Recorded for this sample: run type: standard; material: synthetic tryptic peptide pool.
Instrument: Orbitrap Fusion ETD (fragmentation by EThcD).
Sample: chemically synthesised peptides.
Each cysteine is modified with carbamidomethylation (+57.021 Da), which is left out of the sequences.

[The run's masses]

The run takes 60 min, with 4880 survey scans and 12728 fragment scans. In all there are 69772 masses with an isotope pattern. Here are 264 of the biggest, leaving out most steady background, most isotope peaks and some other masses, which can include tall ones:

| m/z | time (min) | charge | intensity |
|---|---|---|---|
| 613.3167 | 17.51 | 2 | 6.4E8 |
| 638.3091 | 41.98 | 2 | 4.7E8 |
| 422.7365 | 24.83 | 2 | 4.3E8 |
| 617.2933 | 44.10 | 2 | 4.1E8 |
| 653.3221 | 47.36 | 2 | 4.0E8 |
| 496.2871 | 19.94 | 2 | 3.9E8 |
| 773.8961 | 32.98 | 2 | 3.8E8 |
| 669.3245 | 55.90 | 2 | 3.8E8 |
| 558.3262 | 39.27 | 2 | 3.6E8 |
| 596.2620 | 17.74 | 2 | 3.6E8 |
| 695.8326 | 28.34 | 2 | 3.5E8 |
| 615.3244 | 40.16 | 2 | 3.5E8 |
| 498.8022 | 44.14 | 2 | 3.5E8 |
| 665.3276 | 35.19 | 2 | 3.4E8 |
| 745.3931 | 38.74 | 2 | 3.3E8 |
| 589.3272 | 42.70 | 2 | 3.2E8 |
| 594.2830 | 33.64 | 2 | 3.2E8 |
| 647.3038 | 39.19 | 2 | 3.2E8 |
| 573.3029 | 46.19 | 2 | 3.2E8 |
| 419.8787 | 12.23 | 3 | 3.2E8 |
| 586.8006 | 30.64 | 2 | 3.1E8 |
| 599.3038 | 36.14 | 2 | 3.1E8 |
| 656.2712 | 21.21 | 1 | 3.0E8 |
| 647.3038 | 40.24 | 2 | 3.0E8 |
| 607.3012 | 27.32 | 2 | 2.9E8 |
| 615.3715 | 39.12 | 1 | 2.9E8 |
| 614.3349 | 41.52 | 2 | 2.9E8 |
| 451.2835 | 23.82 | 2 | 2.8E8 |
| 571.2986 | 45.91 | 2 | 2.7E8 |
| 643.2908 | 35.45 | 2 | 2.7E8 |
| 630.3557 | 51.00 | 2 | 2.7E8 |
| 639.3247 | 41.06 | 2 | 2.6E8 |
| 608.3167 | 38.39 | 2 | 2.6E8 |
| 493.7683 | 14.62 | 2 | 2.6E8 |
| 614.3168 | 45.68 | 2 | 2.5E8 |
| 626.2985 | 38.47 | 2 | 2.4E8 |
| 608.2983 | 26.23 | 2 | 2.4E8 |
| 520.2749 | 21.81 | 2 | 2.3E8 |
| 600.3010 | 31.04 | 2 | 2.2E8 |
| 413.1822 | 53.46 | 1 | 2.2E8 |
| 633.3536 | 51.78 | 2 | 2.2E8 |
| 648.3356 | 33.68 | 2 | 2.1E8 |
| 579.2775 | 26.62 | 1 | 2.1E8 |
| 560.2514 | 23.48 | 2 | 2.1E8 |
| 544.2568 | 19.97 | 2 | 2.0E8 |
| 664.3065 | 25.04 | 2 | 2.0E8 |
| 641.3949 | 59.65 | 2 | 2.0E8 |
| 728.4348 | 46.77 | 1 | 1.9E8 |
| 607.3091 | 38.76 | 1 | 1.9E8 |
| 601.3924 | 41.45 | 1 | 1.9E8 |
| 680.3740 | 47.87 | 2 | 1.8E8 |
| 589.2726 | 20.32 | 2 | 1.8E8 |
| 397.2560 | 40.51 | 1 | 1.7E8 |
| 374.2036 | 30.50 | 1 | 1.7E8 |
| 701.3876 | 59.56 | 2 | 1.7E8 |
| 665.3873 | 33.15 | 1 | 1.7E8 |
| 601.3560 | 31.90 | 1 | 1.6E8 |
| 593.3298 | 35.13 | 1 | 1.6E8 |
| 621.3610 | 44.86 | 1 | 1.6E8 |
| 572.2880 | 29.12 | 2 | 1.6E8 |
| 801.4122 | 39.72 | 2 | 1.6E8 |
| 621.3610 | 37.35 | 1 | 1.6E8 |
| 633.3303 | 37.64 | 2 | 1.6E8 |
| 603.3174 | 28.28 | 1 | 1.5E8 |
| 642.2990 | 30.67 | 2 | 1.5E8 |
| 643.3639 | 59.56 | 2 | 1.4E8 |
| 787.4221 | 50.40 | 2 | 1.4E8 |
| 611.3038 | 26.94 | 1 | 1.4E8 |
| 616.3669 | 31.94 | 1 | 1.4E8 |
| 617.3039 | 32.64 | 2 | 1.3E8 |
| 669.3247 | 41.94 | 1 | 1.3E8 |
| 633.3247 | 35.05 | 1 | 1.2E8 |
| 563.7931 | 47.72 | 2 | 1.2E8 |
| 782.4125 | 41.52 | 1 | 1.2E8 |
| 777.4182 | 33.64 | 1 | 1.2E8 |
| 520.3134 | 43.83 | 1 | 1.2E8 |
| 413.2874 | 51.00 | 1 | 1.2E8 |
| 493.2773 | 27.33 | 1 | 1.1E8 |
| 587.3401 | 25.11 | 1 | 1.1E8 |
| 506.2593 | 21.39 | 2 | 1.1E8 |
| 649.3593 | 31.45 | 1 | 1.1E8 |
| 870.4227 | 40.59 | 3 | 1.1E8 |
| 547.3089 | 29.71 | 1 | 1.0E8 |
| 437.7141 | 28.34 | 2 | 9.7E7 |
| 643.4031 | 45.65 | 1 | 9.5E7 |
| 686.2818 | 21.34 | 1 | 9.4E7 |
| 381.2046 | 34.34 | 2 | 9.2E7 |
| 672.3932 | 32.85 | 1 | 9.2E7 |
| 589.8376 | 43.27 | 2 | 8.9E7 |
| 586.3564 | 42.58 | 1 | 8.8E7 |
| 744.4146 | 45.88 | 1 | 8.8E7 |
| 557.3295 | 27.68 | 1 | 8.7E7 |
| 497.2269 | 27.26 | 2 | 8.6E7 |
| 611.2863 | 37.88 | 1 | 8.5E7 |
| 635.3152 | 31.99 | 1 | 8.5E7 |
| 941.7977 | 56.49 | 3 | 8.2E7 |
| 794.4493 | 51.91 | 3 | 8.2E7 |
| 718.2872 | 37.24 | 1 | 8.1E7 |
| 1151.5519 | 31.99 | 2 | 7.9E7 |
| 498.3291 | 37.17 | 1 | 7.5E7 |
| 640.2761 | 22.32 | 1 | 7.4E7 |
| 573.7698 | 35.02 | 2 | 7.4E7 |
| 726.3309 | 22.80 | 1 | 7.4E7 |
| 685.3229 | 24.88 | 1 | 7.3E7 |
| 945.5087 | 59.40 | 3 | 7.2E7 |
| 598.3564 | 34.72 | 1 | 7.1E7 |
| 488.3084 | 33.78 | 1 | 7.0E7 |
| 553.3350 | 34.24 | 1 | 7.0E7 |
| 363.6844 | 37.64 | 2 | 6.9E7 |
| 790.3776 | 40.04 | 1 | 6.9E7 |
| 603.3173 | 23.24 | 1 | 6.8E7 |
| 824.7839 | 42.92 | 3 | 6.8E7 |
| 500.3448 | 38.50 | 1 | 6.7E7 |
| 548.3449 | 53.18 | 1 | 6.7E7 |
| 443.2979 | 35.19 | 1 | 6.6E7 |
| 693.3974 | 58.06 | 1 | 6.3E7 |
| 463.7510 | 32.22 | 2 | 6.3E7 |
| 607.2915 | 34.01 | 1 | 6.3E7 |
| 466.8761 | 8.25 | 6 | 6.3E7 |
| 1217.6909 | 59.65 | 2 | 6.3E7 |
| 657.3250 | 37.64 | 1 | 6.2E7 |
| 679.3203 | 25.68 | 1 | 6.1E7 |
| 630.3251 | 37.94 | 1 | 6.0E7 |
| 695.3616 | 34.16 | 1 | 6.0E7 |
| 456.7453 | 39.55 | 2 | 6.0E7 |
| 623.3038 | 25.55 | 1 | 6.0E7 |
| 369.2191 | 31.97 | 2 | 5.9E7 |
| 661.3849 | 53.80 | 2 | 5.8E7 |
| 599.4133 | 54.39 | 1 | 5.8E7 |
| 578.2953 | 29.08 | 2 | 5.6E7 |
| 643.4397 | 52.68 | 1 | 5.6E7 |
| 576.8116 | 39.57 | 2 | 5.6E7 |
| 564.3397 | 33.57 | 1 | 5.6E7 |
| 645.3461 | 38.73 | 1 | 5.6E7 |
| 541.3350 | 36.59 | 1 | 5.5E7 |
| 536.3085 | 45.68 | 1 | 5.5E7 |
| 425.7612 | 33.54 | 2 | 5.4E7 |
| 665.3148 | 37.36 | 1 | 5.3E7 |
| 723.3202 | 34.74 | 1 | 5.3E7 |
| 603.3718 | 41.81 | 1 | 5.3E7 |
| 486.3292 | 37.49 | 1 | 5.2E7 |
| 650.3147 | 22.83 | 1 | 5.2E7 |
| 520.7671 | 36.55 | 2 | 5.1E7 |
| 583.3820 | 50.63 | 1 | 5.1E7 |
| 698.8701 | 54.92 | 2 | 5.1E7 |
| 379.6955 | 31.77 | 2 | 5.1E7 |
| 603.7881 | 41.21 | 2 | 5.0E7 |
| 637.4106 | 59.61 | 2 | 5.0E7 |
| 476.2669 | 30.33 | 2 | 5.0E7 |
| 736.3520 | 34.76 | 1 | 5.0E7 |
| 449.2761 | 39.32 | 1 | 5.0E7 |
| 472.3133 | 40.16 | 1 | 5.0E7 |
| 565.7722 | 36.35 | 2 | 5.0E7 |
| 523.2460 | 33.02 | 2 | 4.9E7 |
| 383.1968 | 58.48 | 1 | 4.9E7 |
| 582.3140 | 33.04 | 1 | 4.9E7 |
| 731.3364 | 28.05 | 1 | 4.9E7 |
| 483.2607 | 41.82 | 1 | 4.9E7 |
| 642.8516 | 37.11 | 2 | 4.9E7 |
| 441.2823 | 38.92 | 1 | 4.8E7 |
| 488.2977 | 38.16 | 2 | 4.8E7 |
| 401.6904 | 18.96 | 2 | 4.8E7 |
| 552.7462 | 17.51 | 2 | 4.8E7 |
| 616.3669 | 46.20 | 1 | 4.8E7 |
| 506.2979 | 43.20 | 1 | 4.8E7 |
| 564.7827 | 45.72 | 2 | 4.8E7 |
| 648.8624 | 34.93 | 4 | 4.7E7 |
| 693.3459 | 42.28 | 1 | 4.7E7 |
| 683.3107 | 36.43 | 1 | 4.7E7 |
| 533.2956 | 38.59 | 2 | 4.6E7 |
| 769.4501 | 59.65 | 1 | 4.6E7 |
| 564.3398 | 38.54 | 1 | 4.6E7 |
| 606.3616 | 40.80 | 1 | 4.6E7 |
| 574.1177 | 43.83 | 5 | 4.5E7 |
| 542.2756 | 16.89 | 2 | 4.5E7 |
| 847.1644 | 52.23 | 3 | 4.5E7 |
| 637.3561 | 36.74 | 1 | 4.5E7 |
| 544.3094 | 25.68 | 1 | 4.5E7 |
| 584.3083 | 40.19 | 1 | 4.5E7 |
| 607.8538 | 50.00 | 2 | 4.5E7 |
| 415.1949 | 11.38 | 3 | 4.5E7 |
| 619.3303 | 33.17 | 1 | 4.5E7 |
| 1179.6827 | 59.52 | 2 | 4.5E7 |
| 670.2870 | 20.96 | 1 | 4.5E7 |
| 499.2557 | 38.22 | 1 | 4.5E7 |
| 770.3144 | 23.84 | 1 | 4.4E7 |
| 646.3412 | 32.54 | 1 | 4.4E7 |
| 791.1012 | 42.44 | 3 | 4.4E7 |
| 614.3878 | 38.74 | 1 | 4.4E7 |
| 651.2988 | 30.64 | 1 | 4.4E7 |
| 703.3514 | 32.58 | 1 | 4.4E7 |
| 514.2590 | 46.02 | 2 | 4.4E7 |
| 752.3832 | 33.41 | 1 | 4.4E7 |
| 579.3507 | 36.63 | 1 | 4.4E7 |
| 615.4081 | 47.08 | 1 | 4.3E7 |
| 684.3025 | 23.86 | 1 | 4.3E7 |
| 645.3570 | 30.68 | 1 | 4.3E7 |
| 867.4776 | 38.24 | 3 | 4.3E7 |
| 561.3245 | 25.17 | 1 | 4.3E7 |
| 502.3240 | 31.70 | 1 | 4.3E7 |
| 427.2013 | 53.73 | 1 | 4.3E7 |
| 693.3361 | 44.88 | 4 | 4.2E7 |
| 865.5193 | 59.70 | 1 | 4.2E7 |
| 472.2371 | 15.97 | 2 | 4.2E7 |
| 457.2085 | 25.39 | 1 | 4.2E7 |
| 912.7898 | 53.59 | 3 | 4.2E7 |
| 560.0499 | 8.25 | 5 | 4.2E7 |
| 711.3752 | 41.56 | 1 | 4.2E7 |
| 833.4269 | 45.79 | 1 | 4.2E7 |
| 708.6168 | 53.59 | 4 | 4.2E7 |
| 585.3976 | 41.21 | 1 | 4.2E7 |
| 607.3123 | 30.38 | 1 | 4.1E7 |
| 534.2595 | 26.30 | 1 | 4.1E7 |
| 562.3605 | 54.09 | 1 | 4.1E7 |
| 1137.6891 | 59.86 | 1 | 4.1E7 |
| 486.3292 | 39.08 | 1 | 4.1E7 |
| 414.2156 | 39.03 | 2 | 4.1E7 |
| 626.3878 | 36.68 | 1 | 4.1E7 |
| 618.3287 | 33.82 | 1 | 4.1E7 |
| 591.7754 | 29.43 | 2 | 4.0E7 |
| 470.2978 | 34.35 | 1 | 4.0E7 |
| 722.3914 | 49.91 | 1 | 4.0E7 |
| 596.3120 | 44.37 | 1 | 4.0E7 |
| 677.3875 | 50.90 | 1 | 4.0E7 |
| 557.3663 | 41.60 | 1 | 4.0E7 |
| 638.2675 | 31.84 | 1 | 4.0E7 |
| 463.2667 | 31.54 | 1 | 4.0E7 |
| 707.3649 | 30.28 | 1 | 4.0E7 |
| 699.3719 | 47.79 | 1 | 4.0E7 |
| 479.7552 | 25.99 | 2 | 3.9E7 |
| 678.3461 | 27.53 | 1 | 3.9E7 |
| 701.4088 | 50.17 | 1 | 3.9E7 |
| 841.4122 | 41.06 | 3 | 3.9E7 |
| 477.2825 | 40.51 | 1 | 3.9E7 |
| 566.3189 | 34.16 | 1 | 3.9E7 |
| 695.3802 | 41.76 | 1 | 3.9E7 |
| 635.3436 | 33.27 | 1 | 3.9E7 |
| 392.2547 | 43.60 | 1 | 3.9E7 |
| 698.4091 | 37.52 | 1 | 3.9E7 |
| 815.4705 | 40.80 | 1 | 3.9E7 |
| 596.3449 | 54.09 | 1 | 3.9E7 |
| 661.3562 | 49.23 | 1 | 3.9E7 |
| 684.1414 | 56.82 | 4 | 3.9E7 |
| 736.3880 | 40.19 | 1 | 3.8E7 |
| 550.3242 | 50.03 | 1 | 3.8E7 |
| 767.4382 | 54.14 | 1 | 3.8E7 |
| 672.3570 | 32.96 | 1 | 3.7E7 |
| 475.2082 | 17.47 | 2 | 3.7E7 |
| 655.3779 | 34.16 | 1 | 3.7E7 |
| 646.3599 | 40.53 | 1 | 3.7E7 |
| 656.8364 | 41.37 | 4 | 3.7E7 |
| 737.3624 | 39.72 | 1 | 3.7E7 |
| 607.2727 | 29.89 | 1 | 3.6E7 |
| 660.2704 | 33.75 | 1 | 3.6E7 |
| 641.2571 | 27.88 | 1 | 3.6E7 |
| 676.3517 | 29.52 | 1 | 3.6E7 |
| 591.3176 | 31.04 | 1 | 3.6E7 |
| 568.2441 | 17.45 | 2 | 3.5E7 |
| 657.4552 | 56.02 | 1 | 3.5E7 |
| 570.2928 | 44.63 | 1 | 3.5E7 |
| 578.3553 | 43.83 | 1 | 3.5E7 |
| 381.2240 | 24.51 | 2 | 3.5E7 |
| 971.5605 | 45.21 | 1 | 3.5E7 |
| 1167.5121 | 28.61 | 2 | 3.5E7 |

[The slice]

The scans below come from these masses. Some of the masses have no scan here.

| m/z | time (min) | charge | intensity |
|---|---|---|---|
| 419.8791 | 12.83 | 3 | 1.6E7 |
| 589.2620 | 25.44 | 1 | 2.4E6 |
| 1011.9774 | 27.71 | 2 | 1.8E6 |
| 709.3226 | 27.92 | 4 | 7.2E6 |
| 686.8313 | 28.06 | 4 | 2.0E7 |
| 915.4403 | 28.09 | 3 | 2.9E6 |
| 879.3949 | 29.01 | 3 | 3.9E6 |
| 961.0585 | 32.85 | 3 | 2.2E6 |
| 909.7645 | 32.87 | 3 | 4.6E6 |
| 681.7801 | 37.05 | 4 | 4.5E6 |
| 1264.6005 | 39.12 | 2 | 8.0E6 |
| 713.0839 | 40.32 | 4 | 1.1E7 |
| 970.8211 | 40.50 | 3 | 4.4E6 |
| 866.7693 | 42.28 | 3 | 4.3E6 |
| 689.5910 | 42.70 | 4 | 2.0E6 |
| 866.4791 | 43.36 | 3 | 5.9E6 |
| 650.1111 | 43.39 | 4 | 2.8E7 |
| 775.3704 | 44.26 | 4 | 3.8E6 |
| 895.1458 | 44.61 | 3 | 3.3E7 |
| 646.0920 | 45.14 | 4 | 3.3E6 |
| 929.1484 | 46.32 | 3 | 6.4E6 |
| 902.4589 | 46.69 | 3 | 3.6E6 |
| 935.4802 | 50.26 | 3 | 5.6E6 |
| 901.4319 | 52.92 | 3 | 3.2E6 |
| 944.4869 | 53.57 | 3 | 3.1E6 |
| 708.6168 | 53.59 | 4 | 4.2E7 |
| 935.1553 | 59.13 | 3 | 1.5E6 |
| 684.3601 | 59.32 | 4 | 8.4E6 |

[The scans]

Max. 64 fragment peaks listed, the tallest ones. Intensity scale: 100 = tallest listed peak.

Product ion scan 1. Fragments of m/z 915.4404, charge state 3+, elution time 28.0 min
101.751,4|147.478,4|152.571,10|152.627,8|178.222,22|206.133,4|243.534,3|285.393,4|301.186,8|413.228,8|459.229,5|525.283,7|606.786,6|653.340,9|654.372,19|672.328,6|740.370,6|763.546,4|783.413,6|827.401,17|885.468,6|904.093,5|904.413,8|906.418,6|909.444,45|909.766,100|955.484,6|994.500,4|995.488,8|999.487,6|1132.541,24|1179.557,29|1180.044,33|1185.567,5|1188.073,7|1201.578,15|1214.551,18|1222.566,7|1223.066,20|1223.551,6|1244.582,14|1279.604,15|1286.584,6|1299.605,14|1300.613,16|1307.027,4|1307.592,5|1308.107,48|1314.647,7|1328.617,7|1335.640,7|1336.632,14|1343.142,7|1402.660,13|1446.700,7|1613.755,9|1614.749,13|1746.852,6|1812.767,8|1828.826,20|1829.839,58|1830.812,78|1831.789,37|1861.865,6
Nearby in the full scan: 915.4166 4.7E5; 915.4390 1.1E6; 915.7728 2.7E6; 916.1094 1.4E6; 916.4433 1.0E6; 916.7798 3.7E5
Proposed sequence: QLEHQSSAPHNISNWDTEQIQPGK
How sure: 99%
Interpreted peaks: prec-NH3^3 909.766; c23^2 1308.107; prec-H2O^3 909.444; z21^2 1179.557; c10 1132.541; b21^2+i 1223.066; z6 654.372; c7 827.401; z23^2 1300.613; y10 1201.578; c22^2 1279.604; z11 1299.605; y12 1402.660; z14+i 1614.749; z14 1613.755; c5 653.340; y3 301.186; c9 995.488; z4 413.228; c4 525.283; b21^2 1222.566; c13 1446.700; c16 1861.865; c15 1746.852; z8+H 885.468; z9 999.487; c6 740.370; z7 783.413; z10 1185.567

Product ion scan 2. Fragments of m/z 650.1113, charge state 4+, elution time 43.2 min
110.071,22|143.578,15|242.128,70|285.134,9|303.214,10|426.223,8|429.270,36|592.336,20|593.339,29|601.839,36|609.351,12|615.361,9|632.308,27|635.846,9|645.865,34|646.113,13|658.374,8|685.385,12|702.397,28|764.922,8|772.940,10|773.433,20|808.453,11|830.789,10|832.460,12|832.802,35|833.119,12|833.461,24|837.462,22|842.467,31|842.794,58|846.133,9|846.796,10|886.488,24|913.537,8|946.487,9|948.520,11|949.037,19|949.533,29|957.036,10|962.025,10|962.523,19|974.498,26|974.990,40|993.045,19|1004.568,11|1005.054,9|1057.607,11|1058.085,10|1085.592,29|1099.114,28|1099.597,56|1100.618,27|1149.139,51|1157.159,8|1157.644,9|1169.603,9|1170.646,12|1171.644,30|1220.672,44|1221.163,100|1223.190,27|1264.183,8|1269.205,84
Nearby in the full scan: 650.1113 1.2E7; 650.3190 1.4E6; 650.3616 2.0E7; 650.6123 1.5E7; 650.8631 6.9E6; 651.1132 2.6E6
Proposed sequence: HFVTISSPLATQIPQAVGAAYAAKR
How sure: 99%
Interpreted peaks: c24^2+i 1221.163; z22^2 1099.597; z23^2 1149.139; c24^2 1220.672; y12^2 601.839; z4 429.270; prec-NH3^4 645.865; c11 1171.644; z19^2+i 949.533; c21^2 1085.592; z5+H 593.339; c6 702.397; y22-NH3^2 1099.114; c8 886.488; b16-H2O^2 837.462; H immonium 110.071; z5 592.336; z19^2 949.037; prec-NH3^4+i 646.113; c11-H 1170.646; y18^3 609.351; y19-NH3^2 948.520; y16^2 808.453; y15^2 772.940; y19^2 957.036; y2 303.214; b2 285.134; c5 615.361; y23^2 1157.159; b8-H2O^2 426.223; y13^2 658.374; z15^2 764.922

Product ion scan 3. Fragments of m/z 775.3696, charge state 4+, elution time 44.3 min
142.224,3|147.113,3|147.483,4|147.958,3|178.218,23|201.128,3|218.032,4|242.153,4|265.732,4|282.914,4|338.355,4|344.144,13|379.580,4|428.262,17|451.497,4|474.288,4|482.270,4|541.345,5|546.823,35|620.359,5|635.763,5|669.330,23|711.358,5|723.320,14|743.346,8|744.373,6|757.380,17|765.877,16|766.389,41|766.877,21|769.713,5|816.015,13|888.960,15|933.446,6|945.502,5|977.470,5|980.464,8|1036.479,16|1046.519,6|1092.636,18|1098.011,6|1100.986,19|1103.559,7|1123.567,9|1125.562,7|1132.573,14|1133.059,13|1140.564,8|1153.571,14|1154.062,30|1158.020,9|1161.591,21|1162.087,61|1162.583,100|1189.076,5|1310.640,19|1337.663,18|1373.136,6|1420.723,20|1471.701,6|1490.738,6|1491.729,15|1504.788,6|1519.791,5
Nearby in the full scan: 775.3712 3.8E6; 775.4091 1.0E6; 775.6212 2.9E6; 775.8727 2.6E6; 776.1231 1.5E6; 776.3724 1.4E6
Proposed sequence: WYNNQSLGHGSHSFIYYENM(ox)LLGVPR
How sure: 90%
Interpreted peaks: c18^2 1100.986; y4 428.262; c17^2 1036.479; y20^2 1153.571; c5 723.320; c19^2 1158.020; c13^2 743.346; c8 980.464; c23^2 1373.136; z21^2 1189.076; y5 541.345

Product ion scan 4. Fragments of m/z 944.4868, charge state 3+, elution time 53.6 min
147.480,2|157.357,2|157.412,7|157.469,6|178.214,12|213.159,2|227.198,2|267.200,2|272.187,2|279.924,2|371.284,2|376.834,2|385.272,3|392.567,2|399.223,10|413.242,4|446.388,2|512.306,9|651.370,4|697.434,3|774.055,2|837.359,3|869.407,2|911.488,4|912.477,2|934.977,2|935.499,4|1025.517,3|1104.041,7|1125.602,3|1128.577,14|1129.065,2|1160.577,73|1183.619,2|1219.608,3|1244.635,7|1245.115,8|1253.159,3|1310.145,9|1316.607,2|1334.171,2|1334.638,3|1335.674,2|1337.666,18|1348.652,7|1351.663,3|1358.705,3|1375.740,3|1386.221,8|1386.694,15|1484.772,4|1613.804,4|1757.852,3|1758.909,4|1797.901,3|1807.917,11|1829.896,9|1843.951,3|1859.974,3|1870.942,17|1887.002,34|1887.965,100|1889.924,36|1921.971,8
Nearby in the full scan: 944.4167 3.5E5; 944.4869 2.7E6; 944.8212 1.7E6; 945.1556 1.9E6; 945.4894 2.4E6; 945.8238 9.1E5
Proposed sequence: LVDAIPALADELVM(ox)EHGNLM(ox)EHLLR
How sure: 99%
Interpreted peaks: y20^2 1160.577; c24^2 1337.666; y20-CH4SO^2 1128.577; c17 1807.917; b4 399.223; b5 512.306; y23^2 1310.145; c18 1921.971; z22^2 1244.635; z11 1348.652; z19^2 1104.041; z5 651.370; z7 911.488; z8 1025.517; z24^2 1351.663; c7 697.434; z10 1219.608; c11 1125.602; z3 385.272; b2 213.159; z2 272.187

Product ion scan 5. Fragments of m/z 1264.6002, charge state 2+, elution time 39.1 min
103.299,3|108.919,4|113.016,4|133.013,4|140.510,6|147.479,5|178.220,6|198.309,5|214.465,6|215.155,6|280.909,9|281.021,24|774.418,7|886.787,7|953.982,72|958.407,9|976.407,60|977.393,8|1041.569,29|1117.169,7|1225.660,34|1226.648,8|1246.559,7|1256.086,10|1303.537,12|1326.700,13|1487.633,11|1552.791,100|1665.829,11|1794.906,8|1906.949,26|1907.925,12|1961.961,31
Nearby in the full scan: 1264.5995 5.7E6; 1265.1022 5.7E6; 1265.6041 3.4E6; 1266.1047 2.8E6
Proposed sequence: GSFQSDPQEPETPSPGIGDSGLLGR
How sure: 90%
Interpreted peaks: y16 1552.791; y19^2 953.982; b9 976.407; y13 1225.660; y11 1041.569; y19 1906.949; y14 1326.700; b12 1303.537; b14 1487.633; z17 1665.829; prec-NH3^2 1256.086; b9-H2O 958.407; y8 774.418

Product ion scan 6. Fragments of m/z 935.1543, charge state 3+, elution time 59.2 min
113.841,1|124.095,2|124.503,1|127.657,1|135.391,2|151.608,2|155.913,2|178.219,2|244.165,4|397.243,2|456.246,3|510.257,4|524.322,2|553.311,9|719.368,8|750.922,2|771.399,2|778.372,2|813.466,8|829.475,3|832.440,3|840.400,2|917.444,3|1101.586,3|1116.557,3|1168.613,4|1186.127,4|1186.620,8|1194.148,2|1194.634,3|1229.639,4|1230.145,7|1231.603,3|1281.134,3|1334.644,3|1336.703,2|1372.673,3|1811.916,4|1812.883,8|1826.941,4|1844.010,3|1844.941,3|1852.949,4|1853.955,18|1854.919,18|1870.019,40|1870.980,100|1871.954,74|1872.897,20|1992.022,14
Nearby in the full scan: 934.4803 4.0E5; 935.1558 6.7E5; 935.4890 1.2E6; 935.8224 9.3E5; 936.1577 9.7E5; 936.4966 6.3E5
Proposed sequence: ELSSWVLAQHYVGNATAFFILPDPK
How sure: 90%
Interpreted peaks: c18 1992.022; z5 553.311; z21^2+i 1186.620; z7 813.466; c6 719.368; z22^2+i 1230.145; y2 244.165; c10 1168.613; z21^2 1186.127; z22^2 1229.639; y4 456.246; c17 1844.941; c7 832.440; y7 829.475; y21^2 1194.148

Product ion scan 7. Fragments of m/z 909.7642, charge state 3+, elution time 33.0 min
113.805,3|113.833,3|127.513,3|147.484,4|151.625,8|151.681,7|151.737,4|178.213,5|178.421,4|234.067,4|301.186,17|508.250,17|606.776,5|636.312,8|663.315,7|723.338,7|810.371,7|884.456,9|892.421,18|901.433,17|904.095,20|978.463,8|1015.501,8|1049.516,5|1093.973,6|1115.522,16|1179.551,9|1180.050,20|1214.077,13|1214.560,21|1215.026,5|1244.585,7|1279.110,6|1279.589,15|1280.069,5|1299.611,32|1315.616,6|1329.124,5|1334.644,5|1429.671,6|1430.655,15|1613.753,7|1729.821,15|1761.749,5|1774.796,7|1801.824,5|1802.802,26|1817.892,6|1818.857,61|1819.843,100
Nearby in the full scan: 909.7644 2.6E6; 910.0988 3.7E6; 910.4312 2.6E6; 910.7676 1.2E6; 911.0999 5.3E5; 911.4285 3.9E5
Relative to scan 1, this peptide measures about 17.03 Da lighter. Recurring here: scan 1's y3, z11, z14 and z21^2. Moved by the same mass: that scan's c4 to 508.250, c5 to 636.312, c6 to 723.338, c7 to 810.371, c9 to 978.463.
Proposed sequence: (pyro)-QLEHQSSAPHNISNWDTEQIQPGK
How sure: 99%
Interpreted peaks: z11 1299.611; z21^2+i 1180.050; prec-NH3^3 904.095; c4 508.250; y3 301.186; c10 1115.522; c15 1729.821; z8 884.456; z21^2 1179.551; c5 636.312; y9 1015.501; c9 978.463; z14 1613.753; c6 723.338; c7 810.371; b12^2 663.315; c13 1429.671; y11 1315.616; b11^2 606.776

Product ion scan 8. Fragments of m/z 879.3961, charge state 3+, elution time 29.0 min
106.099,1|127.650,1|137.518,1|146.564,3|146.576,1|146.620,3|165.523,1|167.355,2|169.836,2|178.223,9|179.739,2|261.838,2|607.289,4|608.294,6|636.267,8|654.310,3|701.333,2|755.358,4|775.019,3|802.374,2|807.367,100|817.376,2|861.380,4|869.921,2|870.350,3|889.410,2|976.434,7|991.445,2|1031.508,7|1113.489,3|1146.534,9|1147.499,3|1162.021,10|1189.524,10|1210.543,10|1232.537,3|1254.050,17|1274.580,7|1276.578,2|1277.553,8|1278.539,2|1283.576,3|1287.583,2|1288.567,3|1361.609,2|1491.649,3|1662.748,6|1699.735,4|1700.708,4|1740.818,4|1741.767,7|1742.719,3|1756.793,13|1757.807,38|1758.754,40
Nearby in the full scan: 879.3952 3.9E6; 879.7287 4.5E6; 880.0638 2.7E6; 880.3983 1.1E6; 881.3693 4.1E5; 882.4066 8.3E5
Proposed sequence: SEPPPETLYDSGASVDSSGHTVM(ox)EK
How sure: 99%
Interpreted peaks: y23^3 807.367; c24^2 1254.050; y23^2 1210.543; y22^2 1162.021; z11 1189.524; c10 1146.534; c9 1031.508; y12-H2O 1274.580; z9+H 976.434; z5+H 608.294; c16 1662.748; z5 607.289; c7 755.358; c6 654.310; y21^2 1113.489; z15 1491.649; y22^3 775.019; z8+H 889.410; c13 1361.609; y7 817.376; z7+H 802.374; y9 991.445; z12 1276.578

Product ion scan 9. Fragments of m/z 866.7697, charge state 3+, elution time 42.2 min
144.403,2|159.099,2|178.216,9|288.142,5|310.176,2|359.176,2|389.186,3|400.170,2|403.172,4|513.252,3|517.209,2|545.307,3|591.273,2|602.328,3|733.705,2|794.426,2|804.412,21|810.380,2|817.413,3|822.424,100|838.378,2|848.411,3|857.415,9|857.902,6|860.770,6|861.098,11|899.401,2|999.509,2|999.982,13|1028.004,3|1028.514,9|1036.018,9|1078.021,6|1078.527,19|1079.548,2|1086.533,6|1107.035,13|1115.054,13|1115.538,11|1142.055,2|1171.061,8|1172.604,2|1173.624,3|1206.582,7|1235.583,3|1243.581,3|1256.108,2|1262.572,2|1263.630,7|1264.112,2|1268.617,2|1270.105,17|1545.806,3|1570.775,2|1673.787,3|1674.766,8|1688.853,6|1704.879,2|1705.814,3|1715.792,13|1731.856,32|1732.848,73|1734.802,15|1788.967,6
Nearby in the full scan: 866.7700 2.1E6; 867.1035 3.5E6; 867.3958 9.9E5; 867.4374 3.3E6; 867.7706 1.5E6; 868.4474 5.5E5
Proposed sequence: LGAQGTGSQSLGVAISTRSFFNDER
How sure: 99%
Interpreted peaks: z20^2 1078.527; y21^2 1115.054; z21^2 1107.035; prec-NH3^3 861.098; y19^2 1036.018; z22^2 1171.061; z23^2 1206.582; prec-H2O^3 860.770; c19 1788.967; y20-NH3^2 1078.021; y20^2 1086.533; z2 288.142; z3 403.172; c7 602.328; c13 1173.624; c6 545.307; z19^2 1028.004; c17 1545.806; c9 817.413; z1 159.099; z4 517.209; z18^2 999.509

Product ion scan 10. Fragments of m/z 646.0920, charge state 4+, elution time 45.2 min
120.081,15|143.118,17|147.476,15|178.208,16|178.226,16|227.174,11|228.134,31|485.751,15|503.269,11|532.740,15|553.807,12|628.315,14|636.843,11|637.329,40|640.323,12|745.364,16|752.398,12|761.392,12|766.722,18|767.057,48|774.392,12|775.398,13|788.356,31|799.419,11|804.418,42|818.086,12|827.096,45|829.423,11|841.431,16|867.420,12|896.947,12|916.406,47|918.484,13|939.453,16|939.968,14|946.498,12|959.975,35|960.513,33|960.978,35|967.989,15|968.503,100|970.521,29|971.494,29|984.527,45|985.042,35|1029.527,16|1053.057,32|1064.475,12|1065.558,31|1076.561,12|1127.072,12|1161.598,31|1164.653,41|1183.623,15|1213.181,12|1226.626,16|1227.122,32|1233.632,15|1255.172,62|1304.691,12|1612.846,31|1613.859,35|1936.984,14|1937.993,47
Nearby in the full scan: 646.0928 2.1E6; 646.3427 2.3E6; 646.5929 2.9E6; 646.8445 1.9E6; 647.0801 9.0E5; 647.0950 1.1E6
Proposed sequence: unidentified

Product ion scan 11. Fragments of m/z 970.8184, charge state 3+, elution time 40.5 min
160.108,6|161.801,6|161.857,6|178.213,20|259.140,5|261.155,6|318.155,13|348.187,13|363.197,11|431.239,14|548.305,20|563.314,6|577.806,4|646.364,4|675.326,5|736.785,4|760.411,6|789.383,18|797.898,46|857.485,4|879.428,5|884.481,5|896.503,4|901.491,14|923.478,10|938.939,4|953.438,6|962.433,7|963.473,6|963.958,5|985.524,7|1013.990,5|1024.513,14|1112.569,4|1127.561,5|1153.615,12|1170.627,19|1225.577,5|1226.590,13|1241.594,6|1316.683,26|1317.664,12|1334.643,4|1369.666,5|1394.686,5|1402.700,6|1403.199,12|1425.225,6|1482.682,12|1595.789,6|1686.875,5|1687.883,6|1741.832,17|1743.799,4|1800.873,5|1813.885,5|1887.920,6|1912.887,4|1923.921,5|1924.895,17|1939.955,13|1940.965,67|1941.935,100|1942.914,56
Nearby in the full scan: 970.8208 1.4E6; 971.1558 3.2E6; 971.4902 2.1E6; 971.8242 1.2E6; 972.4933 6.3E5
Proposed sequence: YHLM(ox)PIITPAYPQQNSTYNVSISTR
How sure: 99%
Interpreted peaks: y14^2 797.898; b11 1316.683; z5+H 548.305; c10 1170.627; y14-NH3^2 789.383; z15 1741.832; c3 431.239; c7 901.491; z9 1024.513; c2 318.155; z3+H 348.187; c21^2 1226.590; b10 1153.615; y3 363.197; z8 923.478; b8 985.524; z7 760.411; c16 1887.920; z2+H 261.155; c14+i 1687.883; y5 563.314; y17^2 963.473; y11 1241.594; y18^2 1013.990; c14 1686.875; b7 884.481; y2-NH3 259.140; y15^2 879.428; c5 675.326; z11 1225.577; y12 1369.666; y10 1127.561; z6 646.364

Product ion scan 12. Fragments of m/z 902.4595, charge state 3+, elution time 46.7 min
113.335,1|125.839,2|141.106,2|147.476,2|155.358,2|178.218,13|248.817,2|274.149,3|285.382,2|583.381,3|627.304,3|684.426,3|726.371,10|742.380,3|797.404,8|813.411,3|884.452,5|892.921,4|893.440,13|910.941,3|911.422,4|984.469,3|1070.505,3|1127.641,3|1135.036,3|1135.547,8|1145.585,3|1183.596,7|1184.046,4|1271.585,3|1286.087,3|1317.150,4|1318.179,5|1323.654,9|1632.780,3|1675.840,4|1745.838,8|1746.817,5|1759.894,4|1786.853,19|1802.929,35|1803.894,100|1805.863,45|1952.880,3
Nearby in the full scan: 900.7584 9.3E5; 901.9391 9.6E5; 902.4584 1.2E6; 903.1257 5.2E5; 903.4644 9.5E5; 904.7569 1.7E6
Proposed sequence: LPILETAFPAGEPHPSPLDSIM(ox)SNR
How sure: 90%
Interpreted peaks: y10 1135.547; y17^2 910.941; c11 1127.641; c6 684.426; c5 583.381; y21^2 1135.036; z2+H 274.149; y20^2 1070.505; y18^2 984.469

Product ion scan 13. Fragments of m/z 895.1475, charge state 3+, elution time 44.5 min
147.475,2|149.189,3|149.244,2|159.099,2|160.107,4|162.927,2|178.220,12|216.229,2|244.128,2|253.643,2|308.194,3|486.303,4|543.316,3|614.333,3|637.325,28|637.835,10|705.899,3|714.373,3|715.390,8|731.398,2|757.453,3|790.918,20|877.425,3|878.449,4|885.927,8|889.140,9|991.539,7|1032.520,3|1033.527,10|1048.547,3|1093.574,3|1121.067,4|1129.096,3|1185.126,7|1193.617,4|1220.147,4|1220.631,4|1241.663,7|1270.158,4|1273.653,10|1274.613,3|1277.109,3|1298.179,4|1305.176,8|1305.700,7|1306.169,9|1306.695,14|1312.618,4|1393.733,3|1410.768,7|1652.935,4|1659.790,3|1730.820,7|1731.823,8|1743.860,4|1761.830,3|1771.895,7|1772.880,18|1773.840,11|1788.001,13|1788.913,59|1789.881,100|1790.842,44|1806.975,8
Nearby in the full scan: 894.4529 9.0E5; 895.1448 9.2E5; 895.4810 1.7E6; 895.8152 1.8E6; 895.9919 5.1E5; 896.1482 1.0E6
Proposed sequence: QGLQVLTHPEPPLPQGPYTEGVLGR
How sure: 99%
Interpreted peaks: y17-NH3 1789.881; y17-H2O 1788.913; y12^2 637.325; y15^2 790.918; y12 1273.653; z10+H 1033.527; prec-H2O^3 889.140; c17 1806.975; z7 715.390; z23^2 1241.663; z22^2 1185.126; b13 1410.768; y9 991.539; z24^2 1270.158; c15 1652.935; z5+H 486.303; z8 878.449; c7 757.453; y21^2 1129.096; y7-NH3 714.373; z6 614.333; b13-NH3 1393.733; y8-NH3 877.425; b13^2 705.899; z10 1032.520; internal-PPL 308.194; c5 543.316; y10 1048.547; z1 159.099; y7 731.398

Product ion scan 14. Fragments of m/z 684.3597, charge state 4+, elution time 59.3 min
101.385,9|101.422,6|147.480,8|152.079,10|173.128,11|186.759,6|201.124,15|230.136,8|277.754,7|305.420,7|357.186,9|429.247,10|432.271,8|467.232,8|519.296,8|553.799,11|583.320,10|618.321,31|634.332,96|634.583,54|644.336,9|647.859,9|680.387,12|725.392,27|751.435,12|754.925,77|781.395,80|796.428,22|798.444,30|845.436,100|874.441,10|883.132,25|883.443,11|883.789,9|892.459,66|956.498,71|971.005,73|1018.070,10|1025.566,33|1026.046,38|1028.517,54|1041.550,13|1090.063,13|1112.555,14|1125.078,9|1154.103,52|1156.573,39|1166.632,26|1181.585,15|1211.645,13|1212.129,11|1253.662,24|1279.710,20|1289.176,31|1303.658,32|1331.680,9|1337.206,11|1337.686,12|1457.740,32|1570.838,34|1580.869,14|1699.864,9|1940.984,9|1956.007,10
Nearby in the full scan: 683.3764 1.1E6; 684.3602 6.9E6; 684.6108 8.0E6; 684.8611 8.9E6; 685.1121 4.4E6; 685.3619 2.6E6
Proposed sequence: LSPNQSHLFDSLTLELQDVITHAR
How sure: 99%
Interpreted peaks: y22^3 845.436; y22^4 634.332; c7 781.395; y13^2 754.925; c17^2 971.005; c18^2 1028.517; y22^4+i 634.583; z20^2 1154.103; c10 1156.573; c14 1570.838; c13 1457.740; c23^2 1289.176; y14^2 798.444; c22^2 1253.662; z7+H 796.428; b2 201.124; z14+H 1580.869; z19^2 1090.063; c9 1041.550; z6 680.387; a2 173.128; c4 429.247; y23^3 874.441; c6 644.336; y11^2 647.859; c15 1699.864; c17 1940.984; z2 230.136; y4-NH3 467.232

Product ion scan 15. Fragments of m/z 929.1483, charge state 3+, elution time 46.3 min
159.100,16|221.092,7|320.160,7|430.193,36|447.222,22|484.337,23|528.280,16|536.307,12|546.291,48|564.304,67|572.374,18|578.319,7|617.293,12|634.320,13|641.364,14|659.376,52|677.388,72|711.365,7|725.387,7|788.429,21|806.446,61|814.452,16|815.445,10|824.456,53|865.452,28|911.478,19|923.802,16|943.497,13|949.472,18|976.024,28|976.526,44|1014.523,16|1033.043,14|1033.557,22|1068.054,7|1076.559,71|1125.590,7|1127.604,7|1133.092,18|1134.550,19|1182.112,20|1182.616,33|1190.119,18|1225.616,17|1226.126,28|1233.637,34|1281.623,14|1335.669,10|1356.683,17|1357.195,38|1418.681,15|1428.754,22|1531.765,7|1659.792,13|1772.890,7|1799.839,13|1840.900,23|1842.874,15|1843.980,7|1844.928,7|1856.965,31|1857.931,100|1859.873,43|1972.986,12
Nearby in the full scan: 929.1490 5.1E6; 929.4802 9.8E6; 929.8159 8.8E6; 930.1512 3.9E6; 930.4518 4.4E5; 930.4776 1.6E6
Proposed sequence: GYVSNISNPANFHIQLAENESVIIR
How sure: 99%
Interpreted peaks: y19^2 1076.559; z10^2 564.304; y17^2+i 976.526; z24^2+i 1357.195; internal-NESV 430.193; y22^2 1233.637; z21^2+i 1182.616; z22^2+i 1226.126; y17^2 976.024; z4 484.337; z21^2 1182.112; c11 1134.550; y21^2 1190.119; z5+H 572.374; c9 949.472; y20^2 1133.092; z24^2 1356.683; z22^2 1225.616; z7 814.452; z1 159.100; z9 1014.523; c13 1418.681; c12 1281.623; y18^2 1033.043; b6 634.320; z8 943.497; b6-NH3 617.293; c18 1972.986; c16 1772.890; b2 221.092; c14 1531.765; z10 1127.604; b3 320.160; y19-NH3^2 1068.054

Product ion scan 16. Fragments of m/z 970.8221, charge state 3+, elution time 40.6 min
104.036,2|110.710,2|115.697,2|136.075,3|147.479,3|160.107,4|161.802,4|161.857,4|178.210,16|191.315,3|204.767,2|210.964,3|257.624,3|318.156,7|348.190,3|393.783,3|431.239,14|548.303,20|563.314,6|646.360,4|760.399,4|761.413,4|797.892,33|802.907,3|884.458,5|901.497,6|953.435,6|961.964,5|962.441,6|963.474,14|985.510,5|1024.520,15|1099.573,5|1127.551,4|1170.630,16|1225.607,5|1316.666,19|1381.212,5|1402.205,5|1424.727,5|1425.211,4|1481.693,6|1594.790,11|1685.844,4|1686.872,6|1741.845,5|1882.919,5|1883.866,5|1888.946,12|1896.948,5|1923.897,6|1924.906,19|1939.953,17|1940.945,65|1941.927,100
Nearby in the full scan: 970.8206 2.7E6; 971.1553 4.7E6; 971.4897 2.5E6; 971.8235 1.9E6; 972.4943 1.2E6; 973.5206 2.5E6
Same precursor as scan 11 and at about the same time. Shared peaks include scan 11's y5, y10, y14^2, y17^2, z6, z7, z9 and z15.
Proposed sequence: YHLM(ox)PIITPAYPQQNSTYNVSISTR
How sure: 99%
Interpreted peaks: y14^2 797.892; z5+H 548.303; b11 1316.666; c10 1170.630; z9 1024.520; c3 431.239; y17^2 963.474; y14 1594.790; c2 318.156; c7 901.497; z13 1481.693; y5 563.314; c14 1686.872; z11 1225.607; b7 884.458; b8 985.510; z15 1741.845; c14-H 1685.844; z7 760.399; z6 646.360; z7+H 761.413; y10 1127.551; Y immonium 136.075

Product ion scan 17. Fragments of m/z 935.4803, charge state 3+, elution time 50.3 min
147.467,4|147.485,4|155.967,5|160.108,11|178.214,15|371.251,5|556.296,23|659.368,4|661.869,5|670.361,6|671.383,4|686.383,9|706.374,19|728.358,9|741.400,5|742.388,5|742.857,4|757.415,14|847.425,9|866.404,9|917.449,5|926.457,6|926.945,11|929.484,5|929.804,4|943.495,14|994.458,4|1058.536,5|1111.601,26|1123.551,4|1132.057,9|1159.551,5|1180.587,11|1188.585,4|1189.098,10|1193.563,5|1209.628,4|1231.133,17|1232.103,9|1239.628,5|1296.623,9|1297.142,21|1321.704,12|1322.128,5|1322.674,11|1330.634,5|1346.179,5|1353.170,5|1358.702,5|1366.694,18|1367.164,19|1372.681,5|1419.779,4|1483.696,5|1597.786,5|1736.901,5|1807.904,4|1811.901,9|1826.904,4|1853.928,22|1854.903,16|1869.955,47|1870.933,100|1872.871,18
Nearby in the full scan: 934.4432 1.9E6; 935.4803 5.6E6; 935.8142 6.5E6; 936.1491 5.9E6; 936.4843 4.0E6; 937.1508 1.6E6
Proposed sequence: VLDTLM(ox)CQQAHGLPLPAWASPDVLR
How sure: 99%
Interpreted peaks: y10 1111.601; y10^2 556.296; c6 706.374; z22^2 1231.133; y7 757.415; y8 943.495; y12 1321.704; z21^2 1180.587; y6 686.383; y20^2 1132.057; c7 866.404; b15^2 847.425; y23^2 1296.623; z6 670.361; y8-NH3 926.457; c14 1597.786; y24^2 1353.170; b13 1483.696; z3 371.251; c11 1330.634; y19^2 1058.536; z7 741.400; prec-H2O^3 929.484; c10 1193.563; c16 1807.904; c8 994.458; prec-NH3^3 929.804; y20-NH3^2 1123.551; y21^2 1188.585

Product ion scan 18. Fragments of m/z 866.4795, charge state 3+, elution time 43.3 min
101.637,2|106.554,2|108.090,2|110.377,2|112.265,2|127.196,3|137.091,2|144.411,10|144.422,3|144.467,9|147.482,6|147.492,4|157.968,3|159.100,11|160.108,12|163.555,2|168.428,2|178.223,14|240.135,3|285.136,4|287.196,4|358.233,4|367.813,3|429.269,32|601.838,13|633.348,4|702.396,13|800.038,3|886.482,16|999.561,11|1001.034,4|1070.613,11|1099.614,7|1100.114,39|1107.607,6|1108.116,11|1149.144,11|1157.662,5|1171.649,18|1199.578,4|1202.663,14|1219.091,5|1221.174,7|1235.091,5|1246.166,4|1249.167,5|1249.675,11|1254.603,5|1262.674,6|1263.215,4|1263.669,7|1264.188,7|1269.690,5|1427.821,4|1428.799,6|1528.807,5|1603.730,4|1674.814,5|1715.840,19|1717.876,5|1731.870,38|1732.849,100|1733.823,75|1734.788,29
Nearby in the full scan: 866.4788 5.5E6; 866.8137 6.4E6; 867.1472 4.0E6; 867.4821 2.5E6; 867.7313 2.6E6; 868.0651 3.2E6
The same neutral mass as scan 2, in a different charge state and at about the same time. The peaks in common include scan 2's b2, c6, c8, c11, y12^2, z4, z22^2 and z23^2.
Proposed sequence: HFVTISSPLATQIPQAVGAAYAAKR
How sure: 99%
Interpreted peaks: z4 429.269; c11 1171.649; c8 886.482; y12 1202.663; y12^2 601.838; c6 702.396; z23^2 1149.144; c10 1070.613; c9 999.561; y22^2+i 1108.116; z1 159.100; z22^2 1099.614; z14+H 1428.799; y22^2 1107.607; z3 358.233; b2 285.136; z2 287.196

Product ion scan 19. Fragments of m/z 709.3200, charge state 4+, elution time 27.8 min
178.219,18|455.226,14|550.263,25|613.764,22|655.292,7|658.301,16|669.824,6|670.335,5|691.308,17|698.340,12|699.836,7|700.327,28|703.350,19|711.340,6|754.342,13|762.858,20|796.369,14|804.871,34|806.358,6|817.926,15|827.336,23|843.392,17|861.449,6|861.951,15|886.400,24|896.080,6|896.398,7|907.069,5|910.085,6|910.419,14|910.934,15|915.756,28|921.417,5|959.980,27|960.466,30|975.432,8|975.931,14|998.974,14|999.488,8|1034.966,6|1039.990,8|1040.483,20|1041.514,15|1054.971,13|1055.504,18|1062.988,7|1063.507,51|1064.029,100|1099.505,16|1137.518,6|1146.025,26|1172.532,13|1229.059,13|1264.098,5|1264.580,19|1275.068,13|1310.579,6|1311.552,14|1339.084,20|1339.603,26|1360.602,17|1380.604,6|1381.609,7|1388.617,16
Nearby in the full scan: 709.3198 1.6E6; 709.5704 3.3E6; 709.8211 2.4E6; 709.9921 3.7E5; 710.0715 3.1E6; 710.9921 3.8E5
Proposed sequence: NSCLAWHRGAPAGETPPVCDPCPER
How sure: 99%
Interpreted peaks: b15^2 804.871; c18^2 959.980; c21^2 1146.025; c9^2 550.263; c7 886.400; y10^2 613.764; c14^2 762.858; c24^2 1339.084; y24^2 1360.602; y5 658.301; c9 1099.505; b15-NH3^2 796.369; z18^2+i 975.931; z11 1311.552; c17^2 910.419; b14^2 754.342; z21^2 1172.532; z22^2 1229.059; c13^2 698.340; c19^2 1039.990; z18^2 975.432; y17-H2O^2 896.398; y11-H2O^2 655.292; b21^2 1137.518; c12^2 669.824

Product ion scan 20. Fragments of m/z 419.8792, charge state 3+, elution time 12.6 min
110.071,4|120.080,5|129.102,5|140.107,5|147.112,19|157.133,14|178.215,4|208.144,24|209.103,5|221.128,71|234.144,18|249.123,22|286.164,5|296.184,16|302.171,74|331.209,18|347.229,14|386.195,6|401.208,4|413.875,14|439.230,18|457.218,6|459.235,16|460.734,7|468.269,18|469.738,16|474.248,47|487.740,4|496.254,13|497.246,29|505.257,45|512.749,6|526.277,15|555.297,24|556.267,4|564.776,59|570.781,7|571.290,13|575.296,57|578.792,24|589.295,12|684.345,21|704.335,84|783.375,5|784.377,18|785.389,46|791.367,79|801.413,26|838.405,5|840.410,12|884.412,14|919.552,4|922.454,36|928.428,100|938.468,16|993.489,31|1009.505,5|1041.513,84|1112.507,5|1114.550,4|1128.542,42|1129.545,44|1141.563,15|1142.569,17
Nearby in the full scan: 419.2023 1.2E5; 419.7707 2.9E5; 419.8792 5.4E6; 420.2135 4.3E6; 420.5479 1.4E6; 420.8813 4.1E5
Proposed sequence: unassigned

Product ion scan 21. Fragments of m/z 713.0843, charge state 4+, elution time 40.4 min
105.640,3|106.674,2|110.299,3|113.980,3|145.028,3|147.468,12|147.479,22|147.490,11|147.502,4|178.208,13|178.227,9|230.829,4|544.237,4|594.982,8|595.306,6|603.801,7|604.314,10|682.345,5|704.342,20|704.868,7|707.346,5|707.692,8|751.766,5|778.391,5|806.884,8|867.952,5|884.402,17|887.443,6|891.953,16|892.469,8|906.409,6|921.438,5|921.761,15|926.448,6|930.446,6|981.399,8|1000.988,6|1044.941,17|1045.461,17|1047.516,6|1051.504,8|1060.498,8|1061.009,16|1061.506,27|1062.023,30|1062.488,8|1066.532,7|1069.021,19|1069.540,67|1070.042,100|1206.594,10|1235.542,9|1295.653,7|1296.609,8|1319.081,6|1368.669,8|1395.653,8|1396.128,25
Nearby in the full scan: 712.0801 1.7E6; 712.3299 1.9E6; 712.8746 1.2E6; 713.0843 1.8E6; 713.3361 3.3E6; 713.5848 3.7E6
Proposed sequence: AQDPDEGHNSIQNYTISSNSFFHIK
How sure: 90%
Interpreted peaks: z18^2+i 1061.506; y18^2 1069.021; z15^2 891.953; z18^2 1061.009; c22^2 1235.542; z18^3 707.692; c9 981.399; y7 892.469; y18-NH3^2 1060.498; y9 1066.532; z24^3 921.438; c5 544.237

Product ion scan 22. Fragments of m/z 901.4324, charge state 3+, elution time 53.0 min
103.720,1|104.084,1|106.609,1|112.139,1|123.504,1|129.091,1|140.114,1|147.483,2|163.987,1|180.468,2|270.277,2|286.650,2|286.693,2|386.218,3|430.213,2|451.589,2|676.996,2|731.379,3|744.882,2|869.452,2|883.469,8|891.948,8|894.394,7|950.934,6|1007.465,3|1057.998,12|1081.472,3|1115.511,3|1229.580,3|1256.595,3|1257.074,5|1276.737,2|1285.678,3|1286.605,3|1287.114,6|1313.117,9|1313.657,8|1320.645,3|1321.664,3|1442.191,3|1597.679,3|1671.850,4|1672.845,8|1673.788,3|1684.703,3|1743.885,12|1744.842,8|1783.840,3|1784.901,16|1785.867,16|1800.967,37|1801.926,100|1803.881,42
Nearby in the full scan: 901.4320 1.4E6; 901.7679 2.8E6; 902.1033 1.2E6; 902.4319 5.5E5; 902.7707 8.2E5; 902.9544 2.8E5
Proposed sequence: MLETLTLISSLGCWHGGEDEAAPSK
How sure: 90%
Interpreted peaks: y20^2 1057.998; y17^2 894.394; y18^2 950.934; c24^2 1287.114; y23^2 1229.580; z15 1597.679; b20^2 1115.511; z11 1081.472; z16 1684.703; y19^2 1007.465; z4 386.218; c12 1276.737

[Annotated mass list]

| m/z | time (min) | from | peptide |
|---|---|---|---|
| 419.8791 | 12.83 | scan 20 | no label |
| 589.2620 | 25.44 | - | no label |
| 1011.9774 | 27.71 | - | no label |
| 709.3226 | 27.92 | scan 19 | NSCLAWHRGAPAGETPPVCDPCPER |
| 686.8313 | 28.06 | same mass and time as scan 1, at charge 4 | QLEHQSSAPHNISNWDTEQIQPGK |
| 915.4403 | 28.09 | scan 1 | QLEHQSSAPHNISNWDTEQIQPGK |
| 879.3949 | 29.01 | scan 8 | SEPPPETLYDSGASVDSSGHTVM(ox)EK |
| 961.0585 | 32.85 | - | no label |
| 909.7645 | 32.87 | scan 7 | (pyro)-QLEHQSSAPHNISNWDTEQIQPGK |
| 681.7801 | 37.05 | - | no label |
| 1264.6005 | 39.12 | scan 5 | GSFQSDPQEPETPSPGIGDSGLLGR |
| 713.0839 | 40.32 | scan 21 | AQDPDEGHNSIQNYTISSNSFFHIK |
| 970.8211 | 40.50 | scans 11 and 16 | YHLM(ox)PIITPAYPQQNSTYNVSISTR |
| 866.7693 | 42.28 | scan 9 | LGAQGTGSQSLGVAISTRSFFNDER |
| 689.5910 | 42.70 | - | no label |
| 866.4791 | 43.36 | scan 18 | HFVTISSPLATQIPQAVGAAYAAKR |
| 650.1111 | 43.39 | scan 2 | HFVTISSPLATQIPQAVGAAYAAKR |
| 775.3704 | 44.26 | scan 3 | WYNNQSLGHGSHSFIYYENM(ox)LLGVPR |
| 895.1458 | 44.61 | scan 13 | QGLQVLTHPEPPLPQGPYTEGVLGR |
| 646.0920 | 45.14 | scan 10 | no label |
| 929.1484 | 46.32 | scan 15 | GYVSNISNPANFHIQLAENESVIIR |
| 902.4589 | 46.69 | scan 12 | LPILETAFPAGEPHPSPLDSIM(ox)SNR |
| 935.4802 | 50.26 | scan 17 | VLDTLM(ox)CQQAHGLPLPAWASPDVLR |
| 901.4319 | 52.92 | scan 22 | MLETLTLISSLGCWHGGEDEAAPSK |
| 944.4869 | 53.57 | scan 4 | LVDAIPALADELVM(ox)EHGNLM(ox)EHLLR |
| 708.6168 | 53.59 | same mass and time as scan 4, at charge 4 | LVDAIPALADELVM(ox)EHGNLM(ox)EHLLR |
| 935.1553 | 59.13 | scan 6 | ELSSWVLAQHYVGNATAFFILPDPK |
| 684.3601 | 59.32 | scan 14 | LSPNQSHLFDSLTLELQDVITHAR |